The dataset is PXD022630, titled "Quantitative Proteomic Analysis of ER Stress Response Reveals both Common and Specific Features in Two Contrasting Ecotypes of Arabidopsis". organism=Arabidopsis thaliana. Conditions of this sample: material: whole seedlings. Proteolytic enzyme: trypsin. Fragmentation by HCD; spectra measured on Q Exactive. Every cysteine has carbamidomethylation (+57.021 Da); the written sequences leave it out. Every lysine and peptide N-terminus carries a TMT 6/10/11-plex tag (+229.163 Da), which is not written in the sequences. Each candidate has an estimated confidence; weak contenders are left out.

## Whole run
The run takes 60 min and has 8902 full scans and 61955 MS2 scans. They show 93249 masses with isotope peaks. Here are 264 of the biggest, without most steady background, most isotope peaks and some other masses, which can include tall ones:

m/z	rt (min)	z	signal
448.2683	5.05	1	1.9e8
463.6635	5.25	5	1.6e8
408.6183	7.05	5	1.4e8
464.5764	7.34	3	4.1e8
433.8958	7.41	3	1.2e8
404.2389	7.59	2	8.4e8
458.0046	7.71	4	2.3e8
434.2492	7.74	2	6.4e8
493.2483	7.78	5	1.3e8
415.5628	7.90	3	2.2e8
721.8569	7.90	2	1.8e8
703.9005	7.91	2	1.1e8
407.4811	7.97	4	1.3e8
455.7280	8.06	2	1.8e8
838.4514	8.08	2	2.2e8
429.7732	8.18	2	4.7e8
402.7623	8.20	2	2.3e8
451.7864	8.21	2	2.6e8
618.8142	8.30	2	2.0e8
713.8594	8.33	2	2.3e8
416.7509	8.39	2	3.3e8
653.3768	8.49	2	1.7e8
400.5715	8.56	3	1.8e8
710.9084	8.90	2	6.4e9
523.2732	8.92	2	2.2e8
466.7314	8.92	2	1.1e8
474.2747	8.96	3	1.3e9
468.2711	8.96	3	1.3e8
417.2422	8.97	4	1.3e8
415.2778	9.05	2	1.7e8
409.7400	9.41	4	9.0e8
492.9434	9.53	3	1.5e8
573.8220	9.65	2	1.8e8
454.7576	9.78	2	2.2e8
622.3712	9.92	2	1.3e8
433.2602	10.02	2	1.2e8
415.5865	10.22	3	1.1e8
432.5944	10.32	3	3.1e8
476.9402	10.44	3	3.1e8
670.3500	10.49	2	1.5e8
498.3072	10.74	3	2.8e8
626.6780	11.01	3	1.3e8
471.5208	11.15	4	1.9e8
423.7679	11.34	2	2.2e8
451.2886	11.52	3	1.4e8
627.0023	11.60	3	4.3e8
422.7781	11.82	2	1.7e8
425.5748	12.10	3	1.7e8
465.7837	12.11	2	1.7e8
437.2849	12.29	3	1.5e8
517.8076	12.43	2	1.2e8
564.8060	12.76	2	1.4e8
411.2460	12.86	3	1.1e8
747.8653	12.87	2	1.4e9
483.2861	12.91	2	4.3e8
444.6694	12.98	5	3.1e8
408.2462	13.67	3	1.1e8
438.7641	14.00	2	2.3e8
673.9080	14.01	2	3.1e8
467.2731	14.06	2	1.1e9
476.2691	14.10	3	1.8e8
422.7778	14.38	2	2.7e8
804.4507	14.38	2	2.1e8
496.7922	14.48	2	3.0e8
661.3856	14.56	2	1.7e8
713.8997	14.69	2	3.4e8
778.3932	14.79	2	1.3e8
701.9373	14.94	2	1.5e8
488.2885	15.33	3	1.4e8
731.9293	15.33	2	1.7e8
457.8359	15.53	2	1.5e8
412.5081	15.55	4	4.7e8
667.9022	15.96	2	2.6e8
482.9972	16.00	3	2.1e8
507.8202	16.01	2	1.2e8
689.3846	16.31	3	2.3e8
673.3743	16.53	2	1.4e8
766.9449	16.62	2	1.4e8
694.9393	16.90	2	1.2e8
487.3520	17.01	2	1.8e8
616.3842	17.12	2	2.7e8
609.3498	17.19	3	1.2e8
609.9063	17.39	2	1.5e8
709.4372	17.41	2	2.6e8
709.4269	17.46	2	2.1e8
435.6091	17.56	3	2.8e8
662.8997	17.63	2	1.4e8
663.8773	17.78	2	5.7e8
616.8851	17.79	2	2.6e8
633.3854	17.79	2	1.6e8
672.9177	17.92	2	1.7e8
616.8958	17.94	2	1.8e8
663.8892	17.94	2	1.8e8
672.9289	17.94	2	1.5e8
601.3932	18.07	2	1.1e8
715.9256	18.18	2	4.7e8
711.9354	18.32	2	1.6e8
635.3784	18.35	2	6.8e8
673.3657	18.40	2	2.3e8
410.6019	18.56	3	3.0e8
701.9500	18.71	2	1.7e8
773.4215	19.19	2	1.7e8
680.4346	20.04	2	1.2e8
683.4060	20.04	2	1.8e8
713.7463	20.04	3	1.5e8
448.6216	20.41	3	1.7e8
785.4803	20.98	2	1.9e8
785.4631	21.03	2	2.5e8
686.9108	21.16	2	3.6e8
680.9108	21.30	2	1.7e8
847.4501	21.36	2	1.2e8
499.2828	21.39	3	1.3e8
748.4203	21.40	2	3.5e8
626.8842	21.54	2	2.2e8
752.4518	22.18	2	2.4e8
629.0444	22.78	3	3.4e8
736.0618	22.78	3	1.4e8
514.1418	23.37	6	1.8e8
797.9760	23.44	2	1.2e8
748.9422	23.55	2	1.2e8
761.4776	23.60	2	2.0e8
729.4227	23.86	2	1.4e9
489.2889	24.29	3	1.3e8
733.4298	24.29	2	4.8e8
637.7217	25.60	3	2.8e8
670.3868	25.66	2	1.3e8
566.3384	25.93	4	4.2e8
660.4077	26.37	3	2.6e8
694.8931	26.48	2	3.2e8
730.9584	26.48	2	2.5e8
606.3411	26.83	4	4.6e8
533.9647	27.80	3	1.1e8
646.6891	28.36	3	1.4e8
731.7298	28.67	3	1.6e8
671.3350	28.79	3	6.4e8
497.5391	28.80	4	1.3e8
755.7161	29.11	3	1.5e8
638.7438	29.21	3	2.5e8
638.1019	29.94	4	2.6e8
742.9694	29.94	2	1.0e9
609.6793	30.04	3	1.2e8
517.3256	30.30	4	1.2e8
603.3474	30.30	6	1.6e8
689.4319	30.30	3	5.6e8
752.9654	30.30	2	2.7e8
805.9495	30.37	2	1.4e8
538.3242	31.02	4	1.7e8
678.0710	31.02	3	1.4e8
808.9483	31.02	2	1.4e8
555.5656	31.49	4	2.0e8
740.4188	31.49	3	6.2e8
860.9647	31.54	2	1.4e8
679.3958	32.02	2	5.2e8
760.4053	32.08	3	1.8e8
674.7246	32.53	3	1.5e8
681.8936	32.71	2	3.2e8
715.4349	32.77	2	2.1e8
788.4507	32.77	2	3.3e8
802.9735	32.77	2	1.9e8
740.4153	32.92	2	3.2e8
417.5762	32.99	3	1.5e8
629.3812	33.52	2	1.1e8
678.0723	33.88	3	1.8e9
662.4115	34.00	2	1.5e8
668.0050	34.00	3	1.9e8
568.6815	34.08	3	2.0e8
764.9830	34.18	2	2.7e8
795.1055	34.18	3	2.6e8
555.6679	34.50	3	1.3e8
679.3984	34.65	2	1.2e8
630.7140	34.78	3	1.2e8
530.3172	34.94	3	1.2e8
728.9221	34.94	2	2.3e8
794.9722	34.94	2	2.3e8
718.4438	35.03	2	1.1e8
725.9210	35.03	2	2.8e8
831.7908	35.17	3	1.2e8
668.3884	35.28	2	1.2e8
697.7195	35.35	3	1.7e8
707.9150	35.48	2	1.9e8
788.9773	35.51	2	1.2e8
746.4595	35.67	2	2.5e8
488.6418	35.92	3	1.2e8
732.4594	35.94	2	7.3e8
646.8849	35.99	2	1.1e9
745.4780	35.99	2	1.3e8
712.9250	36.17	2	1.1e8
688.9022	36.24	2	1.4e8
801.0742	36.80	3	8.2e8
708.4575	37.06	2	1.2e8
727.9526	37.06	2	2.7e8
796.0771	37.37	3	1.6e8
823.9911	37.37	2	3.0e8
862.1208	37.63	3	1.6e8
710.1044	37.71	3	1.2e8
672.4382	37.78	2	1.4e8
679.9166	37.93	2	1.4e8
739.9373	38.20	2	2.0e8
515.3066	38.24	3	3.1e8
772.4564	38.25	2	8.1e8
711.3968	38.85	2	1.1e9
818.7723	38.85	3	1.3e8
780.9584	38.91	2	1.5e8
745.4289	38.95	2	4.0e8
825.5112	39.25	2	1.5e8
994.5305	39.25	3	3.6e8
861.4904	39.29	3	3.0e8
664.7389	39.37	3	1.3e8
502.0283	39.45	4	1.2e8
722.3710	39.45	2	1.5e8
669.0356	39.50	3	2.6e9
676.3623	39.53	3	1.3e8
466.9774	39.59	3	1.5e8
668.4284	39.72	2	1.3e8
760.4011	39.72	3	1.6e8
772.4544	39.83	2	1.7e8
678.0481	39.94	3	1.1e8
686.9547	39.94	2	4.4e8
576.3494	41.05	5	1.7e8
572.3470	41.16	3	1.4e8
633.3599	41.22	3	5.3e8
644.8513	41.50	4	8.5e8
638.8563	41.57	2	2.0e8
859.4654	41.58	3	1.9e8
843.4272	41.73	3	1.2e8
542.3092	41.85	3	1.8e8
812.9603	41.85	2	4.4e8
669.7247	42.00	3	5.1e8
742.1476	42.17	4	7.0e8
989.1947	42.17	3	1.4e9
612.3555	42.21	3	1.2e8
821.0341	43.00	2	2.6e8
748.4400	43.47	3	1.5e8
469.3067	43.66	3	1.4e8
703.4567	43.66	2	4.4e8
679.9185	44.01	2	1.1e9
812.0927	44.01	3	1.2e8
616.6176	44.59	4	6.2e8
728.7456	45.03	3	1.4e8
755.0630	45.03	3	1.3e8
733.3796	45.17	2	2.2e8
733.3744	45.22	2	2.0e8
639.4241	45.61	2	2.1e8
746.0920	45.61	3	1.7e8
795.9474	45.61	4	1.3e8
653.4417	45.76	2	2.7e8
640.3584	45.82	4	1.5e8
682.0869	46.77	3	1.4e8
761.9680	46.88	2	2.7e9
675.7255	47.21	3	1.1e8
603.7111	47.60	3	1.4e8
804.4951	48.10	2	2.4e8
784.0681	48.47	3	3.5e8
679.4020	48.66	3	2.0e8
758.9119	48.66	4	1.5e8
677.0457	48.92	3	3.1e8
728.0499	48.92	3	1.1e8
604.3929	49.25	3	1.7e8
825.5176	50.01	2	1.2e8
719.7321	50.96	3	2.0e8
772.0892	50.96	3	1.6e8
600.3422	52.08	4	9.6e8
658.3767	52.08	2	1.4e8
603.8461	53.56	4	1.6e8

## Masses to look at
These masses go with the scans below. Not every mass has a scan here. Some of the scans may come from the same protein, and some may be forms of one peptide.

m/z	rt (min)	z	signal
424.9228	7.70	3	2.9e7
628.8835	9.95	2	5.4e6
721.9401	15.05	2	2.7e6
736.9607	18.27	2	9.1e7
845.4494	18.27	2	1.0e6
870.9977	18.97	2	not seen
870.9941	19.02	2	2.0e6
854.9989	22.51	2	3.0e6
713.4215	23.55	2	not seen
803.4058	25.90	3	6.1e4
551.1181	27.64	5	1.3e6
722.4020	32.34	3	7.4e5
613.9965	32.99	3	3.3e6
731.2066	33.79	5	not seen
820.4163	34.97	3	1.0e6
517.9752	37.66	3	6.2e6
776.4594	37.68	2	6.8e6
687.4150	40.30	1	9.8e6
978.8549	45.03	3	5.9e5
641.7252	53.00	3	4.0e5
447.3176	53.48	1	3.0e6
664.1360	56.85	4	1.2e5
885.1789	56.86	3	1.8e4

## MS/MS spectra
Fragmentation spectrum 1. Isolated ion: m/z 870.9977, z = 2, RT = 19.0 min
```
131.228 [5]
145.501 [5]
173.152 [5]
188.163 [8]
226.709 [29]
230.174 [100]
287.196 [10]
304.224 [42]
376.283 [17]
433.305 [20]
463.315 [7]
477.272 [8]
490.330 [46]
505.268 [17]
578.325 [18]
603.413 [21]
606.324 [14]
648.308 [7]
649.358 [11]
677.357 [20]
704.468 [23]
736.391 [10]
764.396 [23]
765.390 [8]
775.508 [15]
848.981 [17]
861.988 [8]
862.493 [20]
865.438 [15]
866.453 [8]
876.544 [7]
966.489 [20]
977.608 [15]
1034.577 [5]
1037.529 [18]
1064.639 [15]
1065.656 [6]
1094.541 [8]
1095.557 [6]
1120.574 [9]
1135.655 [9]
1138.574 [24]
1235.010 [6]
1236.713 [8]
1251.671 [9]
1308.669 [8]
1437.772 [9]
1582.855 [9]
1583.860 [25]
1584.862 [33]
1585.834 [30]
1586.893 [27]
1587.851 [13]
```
Fragment ions: y1 = 376.283 | y2 = 433.305 | y3 = 490.330 | y4 = 603.413 | y5 = 704.468 | y6 = 775.508 | y7 = 876.544 | y8 = 977.608 | y9 = 1064.639 | y10 = 1135.655 | y11 = 1236.713 | b1 = 287.196 | b2 = 505.268 | b3 = 606.324 | b4 = 677.357 | b5 = 764.396 | b6 = 865.438 | b7 = 966.489 | b8 = 1037.529 | b9 = 1138.574 | b10 = 1251.671 | b11 = 1308.669 | y12-NH3 = 1437.772 | b9-H2O = 1120.574 | a2 = 477.272 | a3 = 578.325 | a4 = 649.358 | a5 = 736.391 | p-H2O 2+ = 861.988 | p-NH3 2+ = 862.493 | whole tag = 230.174 | b5 isotope = 765.390 | b6 isotope = 866.453 | y9 isotope = 1065.656
Candidate: GW(+31.99)TASTTATIGGK
Reliability: strong, 90%
Protein: Thiohydroximate-O-sulfate sulfur/sulfate-lyase (nitrile-forming) NSP4 (NSP4, O04316)

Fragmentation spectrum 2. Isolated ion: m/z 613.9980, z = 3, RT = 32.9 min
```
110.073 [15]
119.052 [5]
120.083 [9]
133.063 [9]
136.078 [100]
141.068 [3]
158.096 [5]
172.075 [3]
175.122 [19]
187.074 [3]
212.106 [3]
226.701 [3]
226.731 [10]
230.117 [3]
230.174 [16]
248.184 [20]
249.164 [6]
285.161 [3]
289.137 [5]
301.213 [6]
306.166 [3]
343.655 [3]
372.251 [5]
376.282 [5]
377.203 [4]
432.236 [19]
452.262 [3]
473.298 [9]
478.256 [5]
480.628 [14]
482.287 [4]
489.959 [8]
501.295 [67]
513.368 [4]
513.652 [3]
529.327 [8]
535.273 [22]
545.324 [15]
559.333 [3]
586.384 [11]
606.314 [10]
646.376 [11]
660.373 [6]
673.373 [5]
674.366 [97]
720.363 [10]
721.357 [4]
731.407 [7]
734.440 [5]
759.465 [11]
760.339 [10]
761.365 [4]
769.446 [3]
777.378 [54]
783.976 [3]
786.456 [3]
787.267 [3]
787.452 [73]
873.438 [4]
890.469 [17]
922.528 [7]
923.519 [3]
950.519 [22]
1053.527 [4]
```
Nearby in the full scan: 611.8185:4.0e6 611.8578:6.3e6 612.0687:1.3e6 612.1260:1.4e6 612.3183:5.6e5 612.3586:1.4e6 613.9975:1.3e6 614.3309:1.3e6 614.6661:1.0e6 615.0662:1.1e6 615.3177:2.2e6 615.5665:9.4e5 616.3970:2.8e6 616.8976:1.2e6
Fragment ions: y1 = 175.122 | y2 = 306.166 | y3 = 377.203 | y4 = 478.256 | y5 = 535.273 | y6 = 606.314 | y7 = 720.363 | y8 = 777.378 | y9 = 890.469 | y10 = 1053.527 | b2 = 432.236 | b3 = 545.324 | b4 = 674.366 | b5 = 787.452 | b6 = 950.519 | y1-NH3 = 158.096 | y2-NH3 = 289.137 | y9-NH3 = 873.438 | b5-H2O = 769.446 | a4 = 646.376 | a5 = 759.465 | a6 = 922.528 | int. GN = 172.075 | int. AGT-H2O = 212.106 | int. AGT = 230.117 | int. LGN = 285.161 | imm. Y = 136.078 | whole tag = 230.174 | y7 isotope = 721.357 | a6 isotope = 923.519
Candidate: SDIELYLGNAGTAMR
Reliability: very strong, 99%
Protein: 3-phosphoshikimate 1-carboxyvinyltransferase, chloroplastic (At2g45300, P05466)

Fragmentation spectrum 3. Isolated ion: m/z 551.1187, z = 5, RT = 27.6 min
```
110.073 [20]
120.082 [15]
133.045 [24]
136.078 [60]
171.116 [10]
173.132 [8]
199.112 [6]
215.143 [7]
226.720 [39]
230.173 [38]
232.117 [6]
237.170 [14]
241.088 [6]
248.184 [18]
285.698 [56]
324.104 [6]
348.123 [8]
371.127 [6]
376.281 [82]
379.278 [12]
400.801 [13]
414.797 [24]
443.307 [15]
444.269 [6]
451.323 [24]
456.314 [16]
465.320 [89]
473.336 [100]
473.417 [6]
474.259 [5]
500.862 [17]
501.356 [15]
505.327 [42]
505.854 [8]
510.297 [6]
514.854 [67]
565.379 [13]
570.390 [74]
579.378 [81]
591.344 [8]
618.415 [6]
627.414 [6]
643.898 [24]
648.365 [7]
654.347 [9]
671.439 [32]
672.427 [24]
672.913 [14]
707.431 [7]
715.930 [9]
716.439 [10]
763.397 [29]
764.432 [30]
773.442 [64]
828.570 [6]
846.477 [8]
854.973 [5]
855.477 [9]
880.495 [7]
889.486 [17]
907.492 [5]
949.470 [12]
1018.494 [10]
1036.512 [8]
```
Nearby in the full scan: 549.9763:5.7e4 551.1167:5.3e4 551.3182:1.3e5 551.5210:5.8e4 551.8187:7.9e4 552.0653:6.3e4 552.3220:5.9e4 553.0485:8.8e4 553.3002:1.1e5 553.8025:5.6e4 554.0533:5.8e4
Fragment ions: y1 = 376.281 | y2 = 473.336 | y2 2+ = 237.170 | y3 = 570.390 | y3 2+ = 285.698 | y4 = 671.439 | b3 2+ = 379.278 | b4 2+ = 414.797 | b5 2+ = 465.320 | b6 2+ = 514.854 | b7 2+ = 579.378 | b8 2+ = 643.898 | b10 2+ = 715.930 | b11 2+ = 773.442 | b12 2+ = 854.973 | b6-H2O 2+ = 505.854 | b11-H2O 2+ = 764.432 | int. LG = 171.116 | int. TP = 199.112 | int. IT = 215.143 | int. YC = 324.104 | imm. C(cam) = 133.045 | imm. Y = 136.078 | whole tag = 230.173 | b10 2+ isotope = 716.439 | b12 2+ isotope = 855.477
Candidate: KLGATVEEGSDYCVITPPK
Reliability: very strong, 99%
Protein: 3-phosphoshikimate 1-carboxyvinyltransferase, chloroplastic (At2g45300, P05466)

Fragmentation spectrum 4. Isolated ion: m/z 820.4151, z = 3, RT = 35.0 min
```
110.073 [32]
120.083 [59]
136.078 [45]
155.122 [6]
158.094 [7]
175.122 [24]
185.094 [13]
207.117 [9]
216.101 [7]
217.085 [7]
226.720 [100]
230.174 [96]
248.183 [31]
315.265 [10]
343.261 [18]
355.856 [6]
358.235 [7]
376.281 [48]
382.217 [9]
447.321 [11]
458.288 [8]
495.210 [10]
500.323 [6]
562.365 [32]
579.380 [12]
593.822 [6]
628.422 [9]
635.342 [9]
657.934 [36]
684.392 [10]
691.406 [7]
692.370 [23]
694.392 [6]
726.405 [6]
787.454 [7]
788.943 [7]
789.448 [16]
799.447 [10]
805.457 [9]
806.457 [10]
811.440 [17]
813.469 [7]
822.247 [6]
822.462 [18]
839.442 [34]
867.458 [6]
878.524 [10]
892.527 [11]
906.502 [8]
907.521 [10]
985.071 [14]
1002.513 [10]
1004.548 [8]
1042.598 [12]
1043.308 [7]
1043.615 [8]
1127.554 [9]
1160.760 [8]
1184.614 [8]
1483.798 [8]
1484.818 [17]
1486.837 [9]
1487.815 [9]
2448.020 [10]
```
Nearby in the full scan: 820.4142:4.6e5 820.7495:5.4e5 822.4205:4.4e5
Fragment ions: y1 = 376.281 | y2 = 562.365 | y3 = 691.406 | y4 = 805.457 | y5 = 906.502 | b1 = 358.235 | b3 = 635.342 | b4 = 692.370 | b5 = 839.442 | b6 = 1002.513 | y4-H2O = 787.454 | a5 = 811.440 | imm. F = 120.083 | imm. Y = 136.078 | whole tag = 230.174
Candidate: QYNGFYSFDTTTNEWK
Reliability: very strong, 99%
Protein: Thiohydroximate-O-sulfate sulfur/sulfate-lyase (nitrile-forming) NSP4 (NSP4, O04316) (or a close relative)

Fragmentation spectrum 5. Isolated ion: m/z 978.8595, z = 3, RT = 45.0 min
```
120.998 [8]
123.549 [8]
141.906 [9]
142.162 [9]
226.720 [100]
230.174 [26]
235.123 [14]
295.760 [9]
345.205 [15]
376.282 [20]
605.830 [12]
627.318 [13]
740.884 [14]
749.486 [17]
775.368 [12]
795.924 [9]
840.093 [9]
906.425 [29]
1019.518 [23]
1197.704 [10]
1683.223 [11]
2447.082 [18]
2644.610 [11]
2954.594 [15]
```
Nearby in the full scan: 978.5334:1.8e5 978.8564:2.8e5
Fragment ions: y1 = 376.282 | y4 = 749.486 | b1 = 345.205 | b5 = 775.368 | b6 = 906.425 | b7 = 1019.518 | b9 2+ = 627.318 | b11 2+ = 740.884 | whole tag = 230.174
Candidate: DVSDEMIPHVQQFLDSNPYLK with an M+1 precursor
Reliability: strong, 85%
Protein: Mechanosensitive ion channel protein 1, mitochondrial (MSL1, Q8VZL4)

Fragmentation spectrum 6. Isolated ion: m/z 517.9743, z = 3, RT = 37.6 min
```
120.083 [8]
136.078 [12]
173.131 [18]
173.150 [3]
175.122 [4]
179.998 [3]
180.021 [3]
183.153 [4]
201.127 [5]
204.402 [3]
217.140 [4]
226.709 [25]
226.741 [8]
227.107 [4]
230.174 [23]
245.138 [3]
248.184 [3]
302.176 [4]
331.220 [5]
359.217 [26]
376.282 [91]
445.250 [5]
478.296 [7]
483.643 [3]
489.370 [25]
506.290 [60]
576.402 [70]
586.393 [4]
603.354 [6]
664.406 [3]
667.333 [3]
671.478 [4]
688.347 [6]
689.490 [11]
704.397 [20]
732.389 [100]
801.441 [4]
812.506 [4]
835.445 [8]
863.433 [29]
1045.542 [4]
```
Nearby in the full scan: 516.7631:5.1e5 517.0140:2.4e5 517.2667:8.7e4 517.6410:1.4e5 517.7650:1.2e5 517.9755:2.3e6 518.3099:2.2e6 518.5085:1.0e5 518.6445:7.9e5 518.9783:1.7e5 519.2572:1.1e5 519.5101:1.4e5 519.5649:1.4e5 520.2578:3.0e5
Fragment ions: y1 = 376.282 | y2 = 489.370 | y3 = 576.402 | y4 = 689.490 | b1 = 359.217 | b2 = 506.290 | b4 = 732.389 | b5 = 863.433 | y4-H2O = 671.478 | b7-H2O = 1045.542 | a1 = 331.220 | a2 = 478.296 | a4 = 704.397 | a5 = 835.445 | int. LS-CO = 173.131 | int. LS = 201.127 | int. ML-CO = 217.140 | int. PE = 227.107 | int. ML = 245.138 | int. MLSI = 445.250 | imm. F = 120.083 | whole tag = 230.174
Candidate: EFPEMLSIK
Reliability: very strong, 99%
Protein: Trifunctional UDP-glucose 4,6-dehydratase/UDP-4-keto-6-deoxy-D-glucose 3,5-epimerase/UDP-4-keto-L-rhamnose-reductase RHM2 (RHM2, Q9LPG6) (or a close relative)

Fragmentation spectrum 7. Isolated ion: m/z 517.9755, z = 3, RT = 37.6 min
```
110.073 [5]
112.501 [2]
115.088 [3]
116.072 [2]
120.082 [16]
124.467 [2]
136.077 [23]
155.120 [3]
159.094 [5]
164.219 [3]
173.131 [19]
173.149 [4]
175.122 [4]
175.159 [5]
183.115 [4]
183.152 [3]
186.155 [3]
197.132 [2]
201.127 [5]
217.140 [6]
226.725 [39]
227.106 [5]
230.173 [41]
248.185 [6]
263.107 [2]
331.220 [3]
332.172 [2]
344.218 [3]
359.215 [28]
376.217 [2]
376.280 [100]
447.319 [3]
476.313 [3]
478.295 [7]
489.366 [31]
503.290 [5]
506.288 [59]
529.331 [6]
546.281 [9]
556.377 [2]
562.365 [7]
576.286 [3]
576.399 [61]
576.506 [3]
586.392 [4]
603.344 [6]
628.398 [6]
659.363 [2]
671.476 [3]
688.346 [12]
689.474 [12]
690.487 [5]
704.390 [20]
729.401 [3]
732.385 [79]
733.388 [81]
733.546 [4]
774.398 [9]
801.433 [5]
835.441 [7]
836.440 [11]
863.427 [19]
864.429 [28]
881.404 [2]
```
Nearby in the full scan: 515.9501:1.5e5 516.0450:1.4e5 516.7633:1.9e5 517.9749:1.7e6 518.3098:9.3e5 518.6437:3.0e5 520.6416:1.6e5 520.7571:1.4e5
The same precursor as scan 6 and at about the same time. Shared peaks include that scan's b1, b2, b4, b5, y1, y2 and y3.
Fragment ions: y1 = 376.280 | y2 = 489.366 | y3 = 576.399 | b1 = 359.215 | b2 = 506.288 | b3 = 603.344 | b4 = 732.385 | b5 = 863.427 | y4-H2O = 671.476 | a1 = 331.220 | a2 = 478.295 | a4 = 704.390 | a5 = 835.441 | int. LS-CO = 173.131 | int. LS-H2O = 183.115 | int. LS = 201.127 | int. PE = 227.106 | int. MLS = 332.172 | imm. F = 120.082 | whole tag = 230.173
Candidate: EFPEMLSIK
Reliability: very strong, 99%
Protein: Trifunctional UDP-glucose 4,6-dehydratase/UDP-4-keto-6-deoxy-D-glucose 3,5-epimerase/UDP-4-keto-L-rhamnose-reductase RHM2 (RHM2, Q9LPG6) (or a close relative)

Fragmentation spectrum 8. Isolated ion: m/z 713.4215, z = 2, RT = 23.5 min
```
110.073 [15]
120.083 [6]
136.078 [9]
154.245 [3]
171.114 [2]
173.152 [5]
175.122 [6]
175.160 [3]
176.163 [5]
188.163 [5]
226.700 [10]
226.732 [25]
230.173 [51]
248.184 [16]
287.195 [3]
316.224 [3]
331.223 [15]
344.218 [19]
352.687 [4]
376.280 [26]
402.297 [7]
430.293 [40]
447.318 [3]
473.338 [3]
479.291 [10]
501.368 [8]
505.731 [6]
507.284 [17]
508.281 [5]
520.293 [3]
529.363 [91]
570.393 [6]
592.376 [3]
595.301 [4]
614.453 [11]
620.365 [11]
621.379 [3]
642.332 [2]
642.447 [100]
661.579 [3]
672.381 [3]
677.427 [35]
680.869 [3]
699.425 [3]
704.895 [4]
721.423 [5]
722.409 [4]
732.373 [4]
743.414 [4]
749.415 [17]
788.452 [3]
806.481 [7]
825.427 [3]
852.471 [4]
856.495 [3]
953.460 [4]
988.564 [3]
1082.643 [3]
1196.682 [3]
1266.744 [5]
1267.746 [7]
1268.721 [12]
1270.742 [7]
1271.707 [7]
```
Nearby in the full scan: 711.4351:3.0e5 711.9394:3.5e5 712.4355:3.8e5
Fragment ions: y1 = 376.280 | y4 = 677.427 | y5 = 806.481 | b1 = 344.218 | b2 = 507.284 | b3 = 620.365 | b4 = 749.415 | y5-H2O = 788.452 | a1 = 316.224 | a2 = 479.291 | a3 = 592.376 | a4 = 721.423 | imm. F = 120.083 | imm. Y = 136.078 | whole tag = 230.173 | b2 isotope = 508.281 | b3 isotope = 621.379
Candidate: NYIEPGFK
Reliability: very strong, 99%
Protein: Trifunctional UDP-glucose 4,6-dehydratase/UDP-4-keto-6-deoxy-D-glucose 3,5-epimerase/UDP-4-keto-L-rhamnose-reductase RHM2 (RHM2, Q9LPG6)

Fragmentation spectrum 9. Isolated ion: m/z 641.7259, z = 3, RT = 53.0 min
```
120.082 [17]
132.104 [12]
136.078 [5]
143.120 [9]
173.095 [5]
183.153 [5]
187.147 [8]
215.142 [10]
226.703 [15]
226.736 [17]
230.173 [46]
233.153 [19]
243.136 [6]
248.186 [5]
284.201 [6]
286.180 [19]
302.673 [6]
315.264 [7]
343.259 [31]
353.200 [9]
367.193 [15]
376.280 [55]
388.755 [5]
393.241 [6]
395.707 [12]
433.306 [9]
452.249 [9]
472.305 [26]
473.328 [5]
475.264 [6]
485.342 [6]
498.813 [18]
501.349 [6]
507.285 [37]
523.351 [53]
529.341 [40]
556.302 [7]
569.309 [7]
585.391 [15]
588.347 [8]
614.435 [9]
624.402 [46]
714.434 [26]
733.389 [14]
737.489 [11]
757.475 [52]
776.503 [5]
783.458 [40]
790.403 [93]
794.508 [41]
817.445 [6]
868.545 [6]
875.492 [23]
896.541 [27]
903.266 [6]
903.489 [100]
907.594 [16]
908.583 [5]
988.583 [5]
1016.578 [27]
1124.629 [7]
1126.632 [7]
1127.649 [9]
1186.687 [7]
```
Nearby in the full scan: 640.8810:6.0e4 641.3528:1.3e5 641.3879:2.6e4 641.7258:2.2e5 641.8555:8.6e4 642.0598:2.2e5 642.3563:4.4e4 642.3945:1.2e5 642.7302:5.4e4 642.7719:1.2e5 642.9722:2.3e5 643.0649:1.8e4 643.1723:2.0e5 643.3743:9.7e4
Fragment ions: y1 = 376.280 | y2 = 523.351 | y3 = 624.402 | y4 = 737.489 | y5 = 794.508 | y6 = 907.594 | b1 = 393.241 | b2 = 507.285 | b4 = 733.389 | b5 = 790.403 | b6 = 903.489 | b7 = 1016.578 | b9 = 1186.687 | y5-H2O = 776.503 | y5-H2O 2+ = 388.755 | a6 = 875.492 | a7 = 988.583 | int. LT-CO = 187.147 | int. LT = 215.142 | int. GLI = 284.201 | imm. F = 120.082 | imm. Y = 136.078 | whole tag = 230.173 | y6 isotope = 908.583
Candidate: YNPEGLILGLTFK
Reliability: very strong, 99%
Protein: Thiohydroximate-O-sulfate sulfur/sulfate-lyase (nitrile-forming) NSP4 (NSP4, O04316)

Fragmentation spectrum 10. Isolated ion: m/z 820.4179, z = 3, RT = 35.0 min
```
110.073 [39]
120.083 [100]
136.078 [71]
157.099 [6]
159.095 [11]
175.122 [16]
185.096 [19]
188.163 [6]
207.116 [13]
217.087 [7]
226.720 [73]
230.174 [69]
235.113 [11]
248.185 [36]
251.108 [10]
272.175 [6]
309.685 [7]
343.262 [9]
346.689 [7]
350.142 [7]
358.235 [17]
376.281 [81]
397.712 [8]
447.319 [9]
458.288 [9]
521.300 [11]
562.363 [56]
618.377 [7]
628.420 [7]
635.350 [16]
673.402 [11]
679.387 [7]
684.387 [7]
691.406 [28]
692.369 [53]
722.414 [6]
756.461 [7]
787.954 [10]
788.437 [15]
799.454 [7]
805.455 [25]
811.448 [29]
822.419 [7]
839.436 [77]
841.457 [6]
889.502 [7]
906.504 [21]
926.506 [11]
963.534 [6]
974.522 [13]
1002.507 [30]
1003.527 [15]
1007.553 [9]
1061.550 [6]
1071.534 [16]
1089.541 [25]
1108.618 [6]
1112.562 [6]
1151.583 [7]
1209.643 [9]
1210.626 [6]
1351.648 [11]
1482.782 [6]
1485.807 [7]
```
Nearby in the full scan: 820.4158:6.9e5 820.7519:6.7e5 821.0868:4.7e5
The same precursor as scan 4 and at about the same time. Shared peaks include scan 4's b4, b5, b6, y1, y2, y3, y4 and y5.
Fragment ions: y1 = 376.281 | y2 = 562.363 | y3 = 691.406 | y4 = 805.455 | y5 = 906.504 | y6 = 1007.553 | y7 = 1108.618 | b1 = 358.235 | b2 = 521.300 | b3 = 635.350 | b4 = 692.369 | b5 = 839.436 | b6 = 1002.507 | b7 = 1089.541 | b9 = 1351.648 | y3-H2O = 673.402 | y4-NH3 = 788.437 | b5-NH3 = 822.419 | b7-H2O = 1071.534 | a5 = 811.448 | a6 = 974.522 | a7 = 1061.550 | int. SF-CO = 207.116 | int. DT = 217.087 | int. SF = 235.113 | int. YS = 251.108 | int. SFD = 350.142 | imm. F = 120.083 | imm. Y = 136.078 | imm. W = 159.095 | whole tag = 230.174 | b6 isotope = 1003.527
Candidate: QYNGFYSFDTTTNEWK
Reliability: very strong, 99%
Protein: Thiohydroximate-O-sulfate sulfur/sulfate-lyase (nitrile-forming) NSP4 (NSP4, O04316) (or a close relative)

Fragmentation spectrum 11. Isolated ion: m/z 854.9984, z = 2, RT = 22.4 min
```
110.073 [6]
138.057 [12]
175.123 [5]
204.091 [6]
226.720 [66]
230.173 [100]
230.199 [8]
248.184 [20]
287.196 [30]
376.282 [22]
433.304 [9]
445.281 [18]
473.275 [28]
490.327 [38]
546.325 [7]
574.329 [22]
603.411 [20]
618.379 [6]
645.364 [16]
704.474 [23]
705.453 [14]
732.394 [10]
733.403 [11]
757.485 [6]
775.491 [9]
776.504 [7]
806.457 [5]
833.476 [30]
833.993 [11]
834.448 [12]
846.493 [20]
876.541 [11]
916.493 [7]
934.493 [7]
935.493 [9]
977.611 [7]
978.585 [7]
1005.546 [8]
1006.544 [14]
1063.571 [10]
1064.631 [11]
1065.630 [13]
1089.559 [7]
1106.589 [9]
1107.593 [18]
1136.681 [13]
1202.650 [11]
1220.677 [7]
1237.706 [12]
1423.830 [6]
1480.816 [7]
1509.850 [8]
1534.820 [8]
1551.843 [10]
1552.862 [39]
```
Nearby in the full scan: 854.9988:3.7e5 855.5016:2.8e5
Against scan 1, this peptide measures about 32.00 Da lighter. Shared peaks include scan 1's y2, y3, y4, y5, y6, y7, y8 and y9. Shifted by that mass: scan 1's b2 to 473.275, b3 to 574.329, b4 to 645.364, b5 to 732.394, b7 to 934.493.
Fragment ions: y1 = 376.282 | y2 = 433.304 | y3 = 490.327 | y4 = 603.411 | y5 = 704.474 | y6 = 775.491 | y7 = 876.541 | y8 = 977.611 | y9 = 1064.631 | b1 = 287.196 | b2 = 473.275 | b3 = 574.329 | b4 = 645.364 | b5 = 732.394 | b7 = 934.493 | b8 = 1005.546 | b9 = 1106.589 | y6-H2O = 757.485 | b7-H2O = 916.493 | a2 = 445.281 | a3 = 546.325 | p-NH3 2+ = 846.493 | whole tag = 230.173 | y6 isotope = 776.504 | y9 isotope = 1065.630
Candidate: GWTASTTATIGGK
Reliability: very strong, 99%
Protein: Thiohydroximate-O-sulfate sulfur/sulfate-lyase (nitrile-forming) NSP4 (NSP4, O04316)

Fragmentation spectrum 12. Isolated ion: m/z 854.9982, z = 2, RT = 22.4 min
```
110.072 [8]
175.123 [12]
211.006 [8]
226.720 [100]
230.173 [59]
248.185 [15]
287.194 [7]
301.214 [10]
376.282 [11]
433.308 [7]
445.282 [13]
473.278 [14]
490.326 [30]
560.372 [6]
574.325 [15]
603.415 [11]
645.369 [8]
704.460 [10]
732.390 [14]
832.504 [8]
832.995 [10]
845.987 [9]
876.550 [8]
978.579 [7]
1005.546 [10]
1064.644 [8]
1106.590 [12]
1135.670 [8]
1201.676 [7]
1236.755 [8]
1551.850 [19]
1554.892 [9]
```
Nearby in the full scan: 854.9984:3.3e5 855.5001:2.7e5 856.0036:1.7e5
Same precursor as scan 11 and at about the same time. Shared peaks include scan 11's b9, y1, y2, y3, y4, y5, y7 and y9.
Fragment ions: y1 = 376.282 | y2 = 433.308 | y3 = 490.326 | y4 = 603.415 | y5 = 704.460 | y7 = 876.550 | y9 = 1064.644 | y10 = 1135.670 | b1 = 287.194 | b2 = 473.278 | b3 = 574.325 | b4 = 645.369 | b5 = 732.390 | b8 = 1005.546 | b9 = 1106.590 | b10-H2O = 1201.676 | a2 = 445.282 | p-H2O 2+ = 845.987 | whole tag = 230.173
Candidate: GWTASTTATIGGK
Reliability: very strong, 99%
Protein: Thiohydroximate-O-sulfate sulfur/sulfate-lyase (nitrile-forming) NSP4 (NSP4, O04316)

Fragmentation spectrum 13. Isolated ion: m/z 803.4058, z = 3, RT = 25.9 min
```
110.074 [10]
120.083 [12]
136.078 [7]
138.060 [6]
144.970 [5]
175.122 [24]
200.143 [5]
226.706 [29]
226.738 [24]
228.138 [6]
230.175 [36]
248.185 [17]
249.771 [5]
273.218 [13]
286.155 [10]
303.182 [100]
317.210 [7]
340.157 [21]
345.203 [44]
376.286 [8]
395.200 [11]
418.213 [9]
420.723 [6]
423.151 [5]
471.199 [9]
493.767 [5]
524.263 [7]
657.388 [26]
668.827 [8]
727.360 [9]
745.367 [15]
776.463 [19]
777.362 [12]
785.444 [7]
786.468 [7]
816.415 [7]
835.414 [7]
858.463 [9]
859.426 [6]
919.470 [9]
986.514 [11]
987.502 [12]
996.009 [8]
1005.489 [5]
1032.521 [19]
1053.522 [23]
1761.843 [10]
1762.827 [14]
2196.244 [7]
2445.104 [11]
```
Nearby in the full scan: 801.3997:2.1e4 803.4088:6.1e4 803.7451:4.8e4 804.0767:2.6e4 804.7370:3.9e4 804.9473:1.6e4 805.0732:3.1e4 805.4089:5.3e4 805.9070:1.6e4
Fragment ions: y1 = 175.122 | y2 = 303.182 | y3 = 418.213 | y6 = 777.362 | y8 2+ = 524.263 | y15 2+ = 919.470 | y17 2+ = 1032.521 | b1 = 345.203 | b5 = 745.367 | b6 = 858.463 | b7 = 986.514 | b12 2+ = 816.415 | b15 2+ = 996.009 | b16 2+ = 1053.522 | y2-NH3 = 286.155 | b5-H2O = 727.360 | b15-NH3 2+ = 987.502 | a1 = 317.210 | imm. F = 120.083 | whole tag = 230.175
Candidate: DPESSIQFVENRPFN(+0.98)DQR
Reliability: strong, 95%
Protein: Trifunctional UDP-glucose 4,6-dehydratase/UDP-4-keto-6-deoxy-D-glucose 3,5-epimerase/UDP-4-keto-L-rhamnose-reductase RHM2 (RHM2, Q9LPG6)

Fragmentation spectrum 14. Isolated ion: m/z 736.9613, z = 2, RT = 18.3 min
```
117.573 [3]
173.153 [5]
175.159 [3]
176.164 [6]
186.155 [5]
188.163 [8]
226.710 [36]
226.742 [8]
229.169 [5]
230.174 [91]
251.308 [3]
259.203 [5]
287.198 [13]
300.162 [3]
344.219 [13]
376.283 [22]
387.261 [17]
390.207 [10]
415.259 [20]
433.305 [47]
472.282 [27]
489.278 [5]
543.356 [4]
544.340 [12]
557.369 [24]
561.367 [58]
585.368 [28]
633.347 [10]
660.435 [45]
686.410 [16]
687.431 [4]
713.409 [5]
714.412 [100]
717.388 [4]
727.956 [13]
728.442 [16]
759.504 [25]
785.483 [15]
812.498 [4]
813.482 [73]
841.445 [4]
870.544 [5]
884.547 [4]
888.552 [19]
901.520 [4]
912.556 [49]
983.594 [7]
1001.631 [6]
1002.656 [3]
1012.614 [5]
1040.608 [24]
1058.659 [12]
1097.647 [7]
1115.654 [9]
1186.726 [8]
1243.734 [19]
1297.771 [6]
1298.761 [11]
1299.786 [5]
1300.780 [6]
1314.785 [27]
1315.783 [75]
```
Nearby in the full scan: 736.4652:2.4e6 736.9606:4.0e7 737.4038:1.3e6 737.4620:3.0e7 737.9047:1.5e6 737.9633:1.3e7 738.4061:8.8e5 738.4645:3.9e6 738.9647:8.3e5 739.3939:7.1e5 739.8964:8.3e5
Fragment ions: y1 = 376.283 | y2 = 433.305 | y3 = 561.367 | y4 = 660.435 | y5 = 759.504 | y6 = 888.552 | y7 = 1001.631 | y8 = 1058.659 | y10 = 1186.726 | b1 = 287.198 | b2 = 344.219 | b3 = 415.259 | b4 = 472.282 | b5 = 585.368 | b6 = 714.412 | b7 = 813.482 | b8 = 912.556 | b9 = 1040.608 | b10 = 1097.647 | y3-H2O = 543.356 | y3-NH3 = 544.340 | y6-H2O = 870.544 | a1 = 259.203 | a3 = 387.261 | a5 = 557.369 | a6 = 686.410 | a7 = 785.483 | a8 = 884.547 | a9 = 1012.614 | p-H2O 2+ = 727.956 | p-NH3 2+ = 728.442 | int. GLE = 300.162 | whole tag = 230.174
Candidate: GGAGLEVVQGK
Reliability: very strong, 99%
Protein: Thiohydroximate-O-sulfate sulfur/sulfate-lyase (nitrile-forming) NSP4 (NSP4, O04316) (or a close relative)

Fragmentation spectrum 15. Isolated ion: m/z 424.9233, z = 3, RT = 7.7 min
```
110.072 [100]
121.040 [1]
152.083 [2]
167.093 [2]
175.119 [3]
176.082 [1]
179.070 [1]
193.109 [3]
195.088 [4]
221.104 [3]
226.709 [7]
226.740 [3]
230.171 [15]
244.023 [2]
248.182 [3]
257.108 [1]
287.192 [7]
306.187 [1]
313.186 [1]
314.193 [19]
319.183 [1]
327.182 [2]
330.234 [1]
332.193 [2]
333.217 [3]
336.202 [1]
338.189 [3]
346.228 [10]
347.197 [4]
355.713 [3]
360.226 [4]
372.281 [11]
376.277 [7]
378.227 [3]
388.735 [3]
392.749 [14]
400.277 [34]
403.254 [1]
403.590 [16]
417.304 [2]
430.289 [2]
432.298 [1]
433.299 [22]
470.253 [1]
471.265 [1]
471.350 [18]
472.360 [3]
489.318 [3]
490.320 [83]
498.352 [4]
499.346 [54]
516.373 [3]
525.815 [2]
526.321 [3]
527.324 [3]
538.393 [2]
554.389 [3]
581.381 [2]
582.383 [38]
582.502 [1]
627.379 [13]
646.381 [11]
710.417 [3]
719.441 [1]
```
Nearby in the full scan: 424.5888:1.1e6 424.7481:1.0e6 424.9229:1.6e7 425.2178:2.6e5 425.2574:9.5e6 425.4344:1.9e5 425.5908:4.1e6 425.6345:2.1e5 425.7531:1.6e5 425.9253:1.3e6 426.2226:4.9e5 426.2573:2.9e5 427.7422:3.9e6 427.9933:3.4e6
Fragment ions: y1 = 376.277 | y2 = 433.299 | y3 = 490.320 | y4 = 627.379 | y4 2+ = 314.193 | b1 = 287.192 | b2 = 400.277 | b3 = 499.346 | b4 = 646.381 | y5-CH4SO = 710.417 | b4-CH4SO = 582.383 | b5-CH4SO = 719.441 | a2 = 372.281 | a3 = 471.350 | p-CH4SO 3+ = 403.590 | int. HG-CO = 167.093 | int. HG = 195.088 | imm. H = 110.072 | whole tag = 230.171 | a3 isotope = 472.360
Candidate: GLVM(+15.99)HGGK
Reliability: strong, 90%
Protein: Thiohydroximate-O-sulfate sulfur/sulfate-lyase (nitrile-forming) NSP4 (NSP4, O04316) (or a close relative)

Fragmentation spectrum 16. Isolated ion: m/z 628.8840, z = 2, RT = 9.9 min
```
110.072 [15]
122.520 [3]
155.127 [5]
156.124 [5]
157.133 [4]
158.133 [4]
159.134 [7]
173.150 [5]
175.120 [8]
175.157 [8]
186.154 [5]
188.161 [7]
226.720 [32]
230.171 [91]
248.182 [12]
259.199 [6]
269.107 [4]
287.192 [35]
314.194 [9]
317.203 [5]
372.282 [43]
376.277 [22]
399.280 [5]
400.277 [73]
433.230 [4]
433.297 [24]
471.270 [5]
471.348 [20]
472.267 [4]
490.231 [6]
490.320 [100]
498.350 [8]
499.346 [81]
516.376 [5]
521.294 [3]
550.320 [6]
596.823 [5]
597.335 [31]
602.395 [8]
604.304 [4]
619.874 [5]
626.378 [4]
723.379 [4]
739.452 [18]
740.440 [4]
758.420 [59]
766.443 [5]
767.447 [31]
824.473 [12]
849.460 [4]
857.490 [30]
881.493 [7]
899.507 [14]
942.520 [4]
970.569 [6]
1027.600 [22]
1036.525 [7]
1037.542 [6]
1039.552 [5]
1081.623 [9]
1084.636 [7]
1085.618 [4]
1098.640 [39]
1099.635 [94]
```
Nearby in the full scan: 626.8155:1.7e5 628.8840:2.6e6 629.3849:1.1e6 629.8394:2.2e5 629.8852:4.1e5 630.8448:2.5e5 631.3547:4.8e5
Compared with scan 15, the neutral mass is about 15.99 Da lighter. Recurring here: scan 15's b1, b2, b3, y1, y2, y3 and y4 2+.
Fragment ions: y1 = 376.277 | y2 = 433.297 | y3 = 490.320 | y4 2+ = 314.194 | y5 = 758.420 | y6 = 857.490 | y7 = 970.569 | b1 = 287.192 | b2 = 400.277 | b3 = 499.346 | b5 = 767.447 | b6 = 824.473 | b7 = 881.493 | a1 = 259.199 | a2 = 372.282 | a3 = 471.348 | a5 = 739.452 | p-H2O 2+ = 619.874 | int. MH = 269.107 | imm. H = 110.072 | whole tag = 230.171
Candidate: GLVMHGGK
Reliability: very strong, 99%
Protein: Thiohydroximate-O-sulfate sulfur/sulfate-lyase (nitrile-forming) NSP4 (NSP4, O04316) (or a close relative)

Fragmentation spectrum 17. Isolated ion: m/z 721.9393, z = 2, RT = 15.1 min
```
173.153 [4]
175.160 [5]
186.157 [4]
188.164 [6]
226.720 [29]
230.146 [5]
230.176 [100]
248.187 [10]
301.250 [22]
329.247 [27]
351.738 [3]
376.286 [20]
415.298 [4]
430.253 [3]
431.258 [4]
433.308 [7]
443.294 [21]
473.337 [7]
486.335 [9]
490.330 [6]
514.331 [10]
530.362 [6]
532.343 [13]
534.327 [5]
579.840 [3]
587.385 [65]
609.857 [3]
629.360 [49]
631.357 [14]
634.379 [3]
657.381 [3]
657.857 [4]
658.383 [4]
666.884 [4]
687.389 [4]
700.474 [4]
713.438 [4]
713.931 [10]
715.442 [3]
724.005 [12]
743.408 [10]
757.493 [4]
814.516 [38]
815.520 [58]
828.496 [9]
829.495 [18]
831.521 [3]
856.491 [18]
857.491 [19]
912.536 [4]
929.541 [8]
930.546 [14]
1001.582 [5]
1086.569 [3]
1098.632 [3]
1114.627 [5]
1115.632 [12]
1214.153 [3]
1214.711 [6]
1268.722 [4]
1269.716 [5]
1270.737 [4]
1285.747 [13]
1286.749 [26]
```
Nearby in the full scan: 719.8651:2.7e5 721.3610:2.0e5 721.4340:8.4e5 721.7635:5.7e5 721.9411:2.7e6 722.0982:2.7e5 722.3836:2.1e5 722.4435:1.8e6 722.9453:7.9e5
Fragment ions: y1 = 376.286 | y2 = 433.308 | y3 = 490.330 | y4 = 587.385 | y5 = 700.474 | y6 = 757.493 | y7 = 814.516 | y8 = 929.541 | y10 = 1114.627 | b1 = 329.247 | b2 = 443.294 | b3 = 514.331 | b4 = 629.360 | b6 = 743.408 | b7 = 856.491 | a1 = 301.250 | a2 = 415.298 | a3 = 486.335 | a7 = 828.496 | whole tag = 230.176 | b7 isotope = 857.491
Candidate: VNAN(+0.98)GGLPGGK
Reliability: very strong, 99%
Protein: 3-phosphoshikimate 1-carboxyvinyltransferase, chloroplastic (At2g45300, P05466)

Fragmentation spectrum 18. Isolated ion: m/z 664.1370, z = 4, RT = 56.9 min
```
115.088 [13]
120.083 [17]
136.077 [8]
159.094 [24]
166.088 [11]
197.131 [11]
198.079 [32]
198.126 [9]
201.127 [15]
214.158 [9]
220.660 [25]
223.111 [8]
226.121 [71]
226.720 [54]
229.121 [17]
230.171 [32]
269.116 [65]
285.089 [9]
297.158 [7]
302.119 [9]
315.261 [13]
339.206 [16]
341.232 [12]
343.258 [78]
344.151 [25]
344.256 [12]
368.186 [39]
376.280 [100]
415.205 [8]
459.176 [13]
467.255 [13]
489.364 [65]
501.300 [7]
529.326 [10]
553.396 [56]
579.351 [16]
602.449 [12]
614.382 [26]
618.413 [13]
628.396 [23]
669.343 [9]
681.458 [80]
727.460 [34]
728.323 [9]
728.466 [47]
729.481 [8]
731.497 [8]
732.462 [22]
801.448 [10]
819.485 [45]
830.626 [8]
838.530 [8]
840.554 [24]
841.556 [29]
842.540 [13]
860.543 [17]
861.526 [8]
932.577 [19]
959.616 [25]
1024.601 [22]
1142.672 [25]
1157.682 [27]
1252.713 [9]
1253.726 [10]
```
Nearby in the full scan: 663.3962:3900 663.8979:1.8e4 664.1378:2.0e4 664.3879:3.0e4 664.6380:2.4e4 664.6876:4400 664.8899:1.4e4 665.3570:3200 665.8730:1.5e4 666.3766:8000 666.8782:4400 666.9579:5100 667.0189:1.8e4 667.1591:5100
Fragment ions: y1 = 376.280 | y2 = 489.364 | y3 = 618.413 | y4 = 732.462 | y5 = 819.485 | y6 = 932.577 | y8 = 1157.682 | y8 2+ = 579.351 | b1 = 343.258 | b3 = 553.396 | b4 = 681.458 | b7 = 1024.601 | b9 = 1252.713 | y9-NH3 = 1253.726 | a1 = 315.261 | int. PLQ = 339.206 | int. IDD = 344.151 | int. DDLD = 459.176 | whole tag = 230.171 | b1 isotope = 344.256
Candidate: IPLQIDDLDMIPQISNEIK
Reliability: very strong, 99%
Protein: Mechanosensitive ion channel protein 1, mitochondrial (MSL1, Q8VZL4)

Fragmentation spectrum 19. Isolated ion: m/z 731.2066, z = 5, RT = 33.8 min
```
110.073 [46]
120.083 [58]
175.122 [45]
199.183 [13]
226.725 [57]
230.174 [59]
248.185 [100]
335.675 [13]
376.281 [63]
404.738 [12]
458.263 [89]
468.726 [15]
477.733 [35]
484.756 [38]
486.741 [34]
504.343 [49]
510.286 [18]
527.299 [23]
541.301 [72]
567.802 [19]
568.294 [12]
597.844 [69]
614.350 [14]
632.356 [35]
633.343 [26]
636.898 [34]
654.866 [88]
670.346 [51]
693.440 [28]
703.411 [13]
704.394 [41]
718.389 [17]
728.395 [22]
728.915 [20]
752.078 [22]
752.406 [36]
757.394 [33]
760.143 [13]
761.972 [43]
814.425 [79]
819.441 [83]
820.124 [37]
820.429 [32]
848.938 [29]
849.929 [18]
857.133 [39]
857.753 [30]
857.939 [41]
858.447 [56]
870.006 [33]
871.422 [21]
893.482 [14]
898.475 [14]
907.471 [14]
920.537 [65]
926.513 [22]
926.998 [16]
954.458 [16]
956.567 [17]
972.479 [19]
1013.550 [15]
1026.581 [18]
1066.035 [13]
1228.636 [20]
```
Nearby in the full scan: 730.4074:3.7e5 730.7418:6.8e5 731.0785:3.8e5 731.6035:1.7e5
Fragment ions: none made
Candidate: unassigned

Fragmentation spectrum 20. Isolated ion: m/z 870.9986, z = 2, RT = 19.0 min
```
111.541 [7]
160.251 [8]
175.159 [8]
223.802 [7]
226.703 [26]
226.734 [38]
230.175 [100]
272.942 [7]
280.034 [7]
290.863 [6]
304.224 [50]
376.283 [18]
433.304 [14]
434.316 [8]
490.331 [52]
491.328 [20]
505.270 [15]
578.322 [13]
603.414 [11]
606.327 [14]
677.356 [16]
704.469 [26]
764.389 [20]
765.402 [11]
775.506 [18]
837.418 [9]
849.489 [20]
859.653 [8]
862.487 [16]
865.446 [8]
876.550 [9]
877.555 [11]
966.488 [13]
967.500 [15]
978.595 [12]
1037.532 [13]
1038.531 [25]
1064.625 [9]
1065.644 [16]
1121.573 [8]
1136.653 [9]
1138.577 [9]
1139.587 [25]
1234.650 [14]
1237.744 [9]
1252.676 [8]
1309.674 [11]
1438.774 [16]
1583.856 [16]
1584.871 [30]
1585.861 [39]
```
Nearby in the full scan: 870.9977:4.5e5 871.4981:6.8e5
The same precursor as scan 1 and at about the same time. Recurring here: scan 1's y1, y2, y3, y4, y5, y6, y7 and y9.
Fragment ions: y1 = 376.283 | y2 = 433.304 | y3 = 490.331 | y4 = 603.414 | y5 = 704.469 | y6 = 775.506 | y7 = 876.550 | y9 = 1064.625 | b2 = 505.270 | b3 = 606.327 | b4 = 677.356 | b5 = 764.389 | b6 = 865.446 | b7 = 966.488 | b8 = 1037.532 | b9 = 1138.577 | a3 = 578.322 | p-NH3 2+ = 862.487 | whole tag = 230.175 | y3 isotope = 491.328 | b5 isotope = 765.402 | b7 isotope = 967.500
Candidate: GW(+31.99)TASTTATIGGK
Reliability: strong, 90%
Protein: Thiohydroximate-O-sulfate sulfur/sulfate-lyase (nitrile-forming) NSP4 (NSP4, O04316)

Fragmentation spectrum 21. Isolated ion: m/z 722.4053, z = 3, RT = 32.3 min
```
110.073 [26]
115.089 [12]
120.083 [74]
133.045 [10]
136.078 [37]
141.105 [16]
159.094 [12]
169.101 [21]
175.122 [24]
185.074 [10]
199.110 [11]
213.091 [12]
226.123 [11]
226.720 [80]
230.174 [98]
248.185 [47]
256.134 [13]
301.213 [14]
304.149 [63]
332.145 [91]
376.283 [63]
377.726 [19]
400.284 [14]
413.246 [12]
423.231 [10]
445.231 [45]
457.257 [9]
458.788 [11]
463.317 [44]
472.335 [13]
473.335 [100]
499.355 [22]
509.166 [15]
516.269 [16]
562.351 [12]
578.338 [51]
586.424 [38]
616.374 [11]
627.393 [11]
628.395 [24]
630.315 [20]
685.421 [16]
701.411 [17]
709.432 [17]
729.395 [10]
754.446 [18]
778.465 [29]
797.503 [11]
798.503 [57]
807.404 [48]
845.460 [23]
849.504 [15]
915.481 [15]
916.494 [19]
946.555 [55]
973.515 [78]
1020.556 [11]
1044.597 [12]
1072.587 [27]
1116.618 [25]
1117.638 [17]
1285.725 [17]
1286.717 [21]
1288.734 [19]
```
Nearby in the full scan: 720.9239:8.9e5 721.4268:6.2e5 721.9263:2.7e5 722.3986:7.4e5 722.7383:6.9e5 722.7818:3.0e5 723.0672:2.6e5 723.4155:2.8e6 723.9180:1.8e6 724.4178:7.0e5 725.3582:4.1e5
Fragment ions: y1 = 376.283 | y2 = 463.317 | y5 = 778.465 | y6 = 849.504 | y7 = 946.555 | b1 = 301.213 | b2 = 400.284 | b3 = 499.355 | b4 = 628.395 | b5 = 685.421 | b6 = 845.460 | b7 = 916.494 | b8 = 973.515 | b9 = 1072.587 | a9 = 1044.597 | int. PAS = 256.134 | imm. F = 120.083 | imm. C(cam) = 133.045 | whole tag = 230.174
Candidate: AVVEGCAGVFPASIDSK
Reliability: very strong, 99%
Protein: a variant or close relative of 3-phosphoshikimate 1-carboxyvinyltransferase, chloroplastic (At2g45300, P05466)

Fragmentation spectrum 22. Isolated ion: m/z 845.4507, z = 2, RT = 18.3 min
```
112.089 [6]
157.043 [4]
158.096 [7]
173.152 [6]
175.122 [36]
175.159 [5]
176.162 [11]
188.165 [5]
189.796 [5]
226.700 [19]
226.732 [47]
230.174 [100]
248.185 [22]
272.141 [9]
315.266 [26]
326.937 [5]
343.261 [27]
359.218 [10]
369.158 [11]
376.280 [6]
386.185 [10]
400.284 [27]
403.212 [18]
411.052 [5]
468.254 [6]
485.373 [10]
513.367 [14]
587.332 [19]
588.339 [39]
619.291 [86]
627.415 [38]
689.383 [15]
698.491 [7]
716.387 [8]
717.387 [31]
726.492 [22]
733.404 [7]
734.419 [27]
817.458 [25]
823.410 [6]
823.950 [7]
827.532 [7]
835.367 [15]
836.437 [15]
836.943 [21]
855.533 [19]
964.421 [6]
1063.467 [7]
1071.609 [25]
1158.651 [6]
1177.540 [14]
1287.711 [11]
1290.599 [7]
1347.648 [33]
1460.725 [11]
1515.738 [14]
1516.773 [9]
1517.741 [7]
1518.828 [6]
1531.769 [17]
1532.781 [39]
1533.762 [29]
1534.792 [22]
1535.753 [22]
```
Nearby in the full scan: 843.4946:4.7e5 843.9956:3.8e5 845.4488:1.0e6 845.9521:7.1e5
Fragment ions: y1 = 175.122 | y3 = 403.212 | y5 = 619.291 | y7 = 835.367 | y8 = 964.421 | y9 = 1063.467 | y10 = 1177.540 | y11 = 1290.599 | y12 = 1347.648 | b1 = 343.261 | b2 = 400.284 | b3 = 513.367 | b4 = 627.415 | b5 = 726.492 | b6 = 855.533 | b8 = 1071.609 | b9 = 1158.651 | b10 = 1287.711 | b12 = 1515.738 | y1-NH3 = 158.096 | y2-NH3 = 272.141 | y3-NH3 = 386.185 | a1 = 315.266 | a3 = 485.373 | a5 = 698.491 | a6 = 827.532 | p-H2O 2+ = 836.437 | p-NH3 2+ = 836.943 | imm. R-NH3 = 112.089 | whole tag = 230.174
Candidate: LGLNVETDSENNR
Reliability: very strong, 99%
Protein: 3-phosphoshikimate 1-carboxyvinyltransferase, chloroplastic (At2g45300, P05466)

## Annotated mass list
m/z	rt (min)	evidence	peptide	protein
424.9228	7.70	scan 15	GLVM(+15.99)HGGK	NSP4 (or a close relative)
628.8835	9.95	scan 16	GLVMHGGK	NSP4 (or a close relative)
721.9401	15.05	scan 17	VNAN(+0.98)GGLPGGK	At2g45300
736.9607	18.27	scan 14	GGAGLEVVQGK	NSP4 (or a close relative)
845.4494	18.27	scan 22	LGLNVETDSENNR	At2g45300
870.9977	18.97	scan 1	GW(+31.99)TASTTATIGGK	NSP4
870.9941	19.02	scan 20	GW(+31.99)TASTTATIGGK	NSP4
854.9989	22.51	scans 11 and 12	GWTASTTATIGGK	NSP4
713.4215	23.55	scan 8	NYIEPGFK	RHM2
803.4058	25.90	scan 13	DPESSIQFVENRPFN(+0.98)DQR	RHM2
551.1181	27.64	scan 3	KLGATVEEGSDYCVITPPK	At2g45300
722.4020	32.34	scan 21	AVVEGCAGVFPASIDSK	a variant or close relative of At2g45300
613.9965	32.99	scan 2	SDIELYLGNAGTAMR	At2g45300
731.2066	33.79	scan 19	no label	-
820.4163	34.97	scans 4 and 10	QYNGFYSFDTTTNEWK	NSP4 (or a close relative)
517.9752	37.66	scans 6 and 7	EFPEMLSIK	RHM2 (or a close relative)
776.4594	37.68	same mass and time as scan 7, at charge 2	EFPEMLSIK	RHM2 (or a close relative)
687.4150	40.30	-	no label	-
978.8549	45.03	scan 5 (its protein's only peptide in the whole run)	DVSDEMIPHVQQFLDSNPYLK with an M+1 precursor	MSL1 (rests on one peptide)
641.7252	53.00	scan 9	YNPEGLILGLTFK	NSP4
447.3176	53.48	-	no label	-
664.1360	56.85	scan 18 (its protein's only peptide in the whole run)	IPLQIDDLDMIPQISNEIK	MSL1 (rests on one peptide)
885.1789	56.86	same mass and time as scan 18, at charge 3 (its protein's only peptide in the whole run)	IPLQIDDLDMIPQISNEIK	MSL1 (rests on one peptide)

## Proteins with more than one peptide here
- Scans 1, 4, 9, 10, 11, 12, 14, 15, 16 and 20: 5 peptides of Thiohydroximate-O-sulfate sulfur/sulfate-lyase (nitrile-forming) NSP4 (NSP4, O04316). These scans cover residues 84-96, 391-406, 469-479, 580-592 and 594-601 of its 619 residues. 3 of the peptides could also come from a close relative.
- Scans 2, 3, 17, 21 and 22: 5 peptides of 3-phosphoshikimate 1-carboxyvinyltransferase, chloroplastic (At2g45300, P05466) or of its close relatives.
- Scans 5 and 18: 2 peptides of Mechanosensitive ion channel protein 1, mitochondrial (MSL1, Q8VZL4). These scans cover residues 131-151 and 404-422 of its 497 residues.
- Scans 6, 7, 8 and 13: 3 peptides of Trifunctional UDP-glucose 4,6-dehydratase/UDP-4-keto-6-deoxy-D-glucose 3,5-epimerase/UDP-4-keto-L-rhamnose-reductase RHM2 (RHM2, Q9LPG6). These scans cover residues 274-291, 608-615 and 645-653 of its 667 residues. 1 of the peptides could also come from a close relative.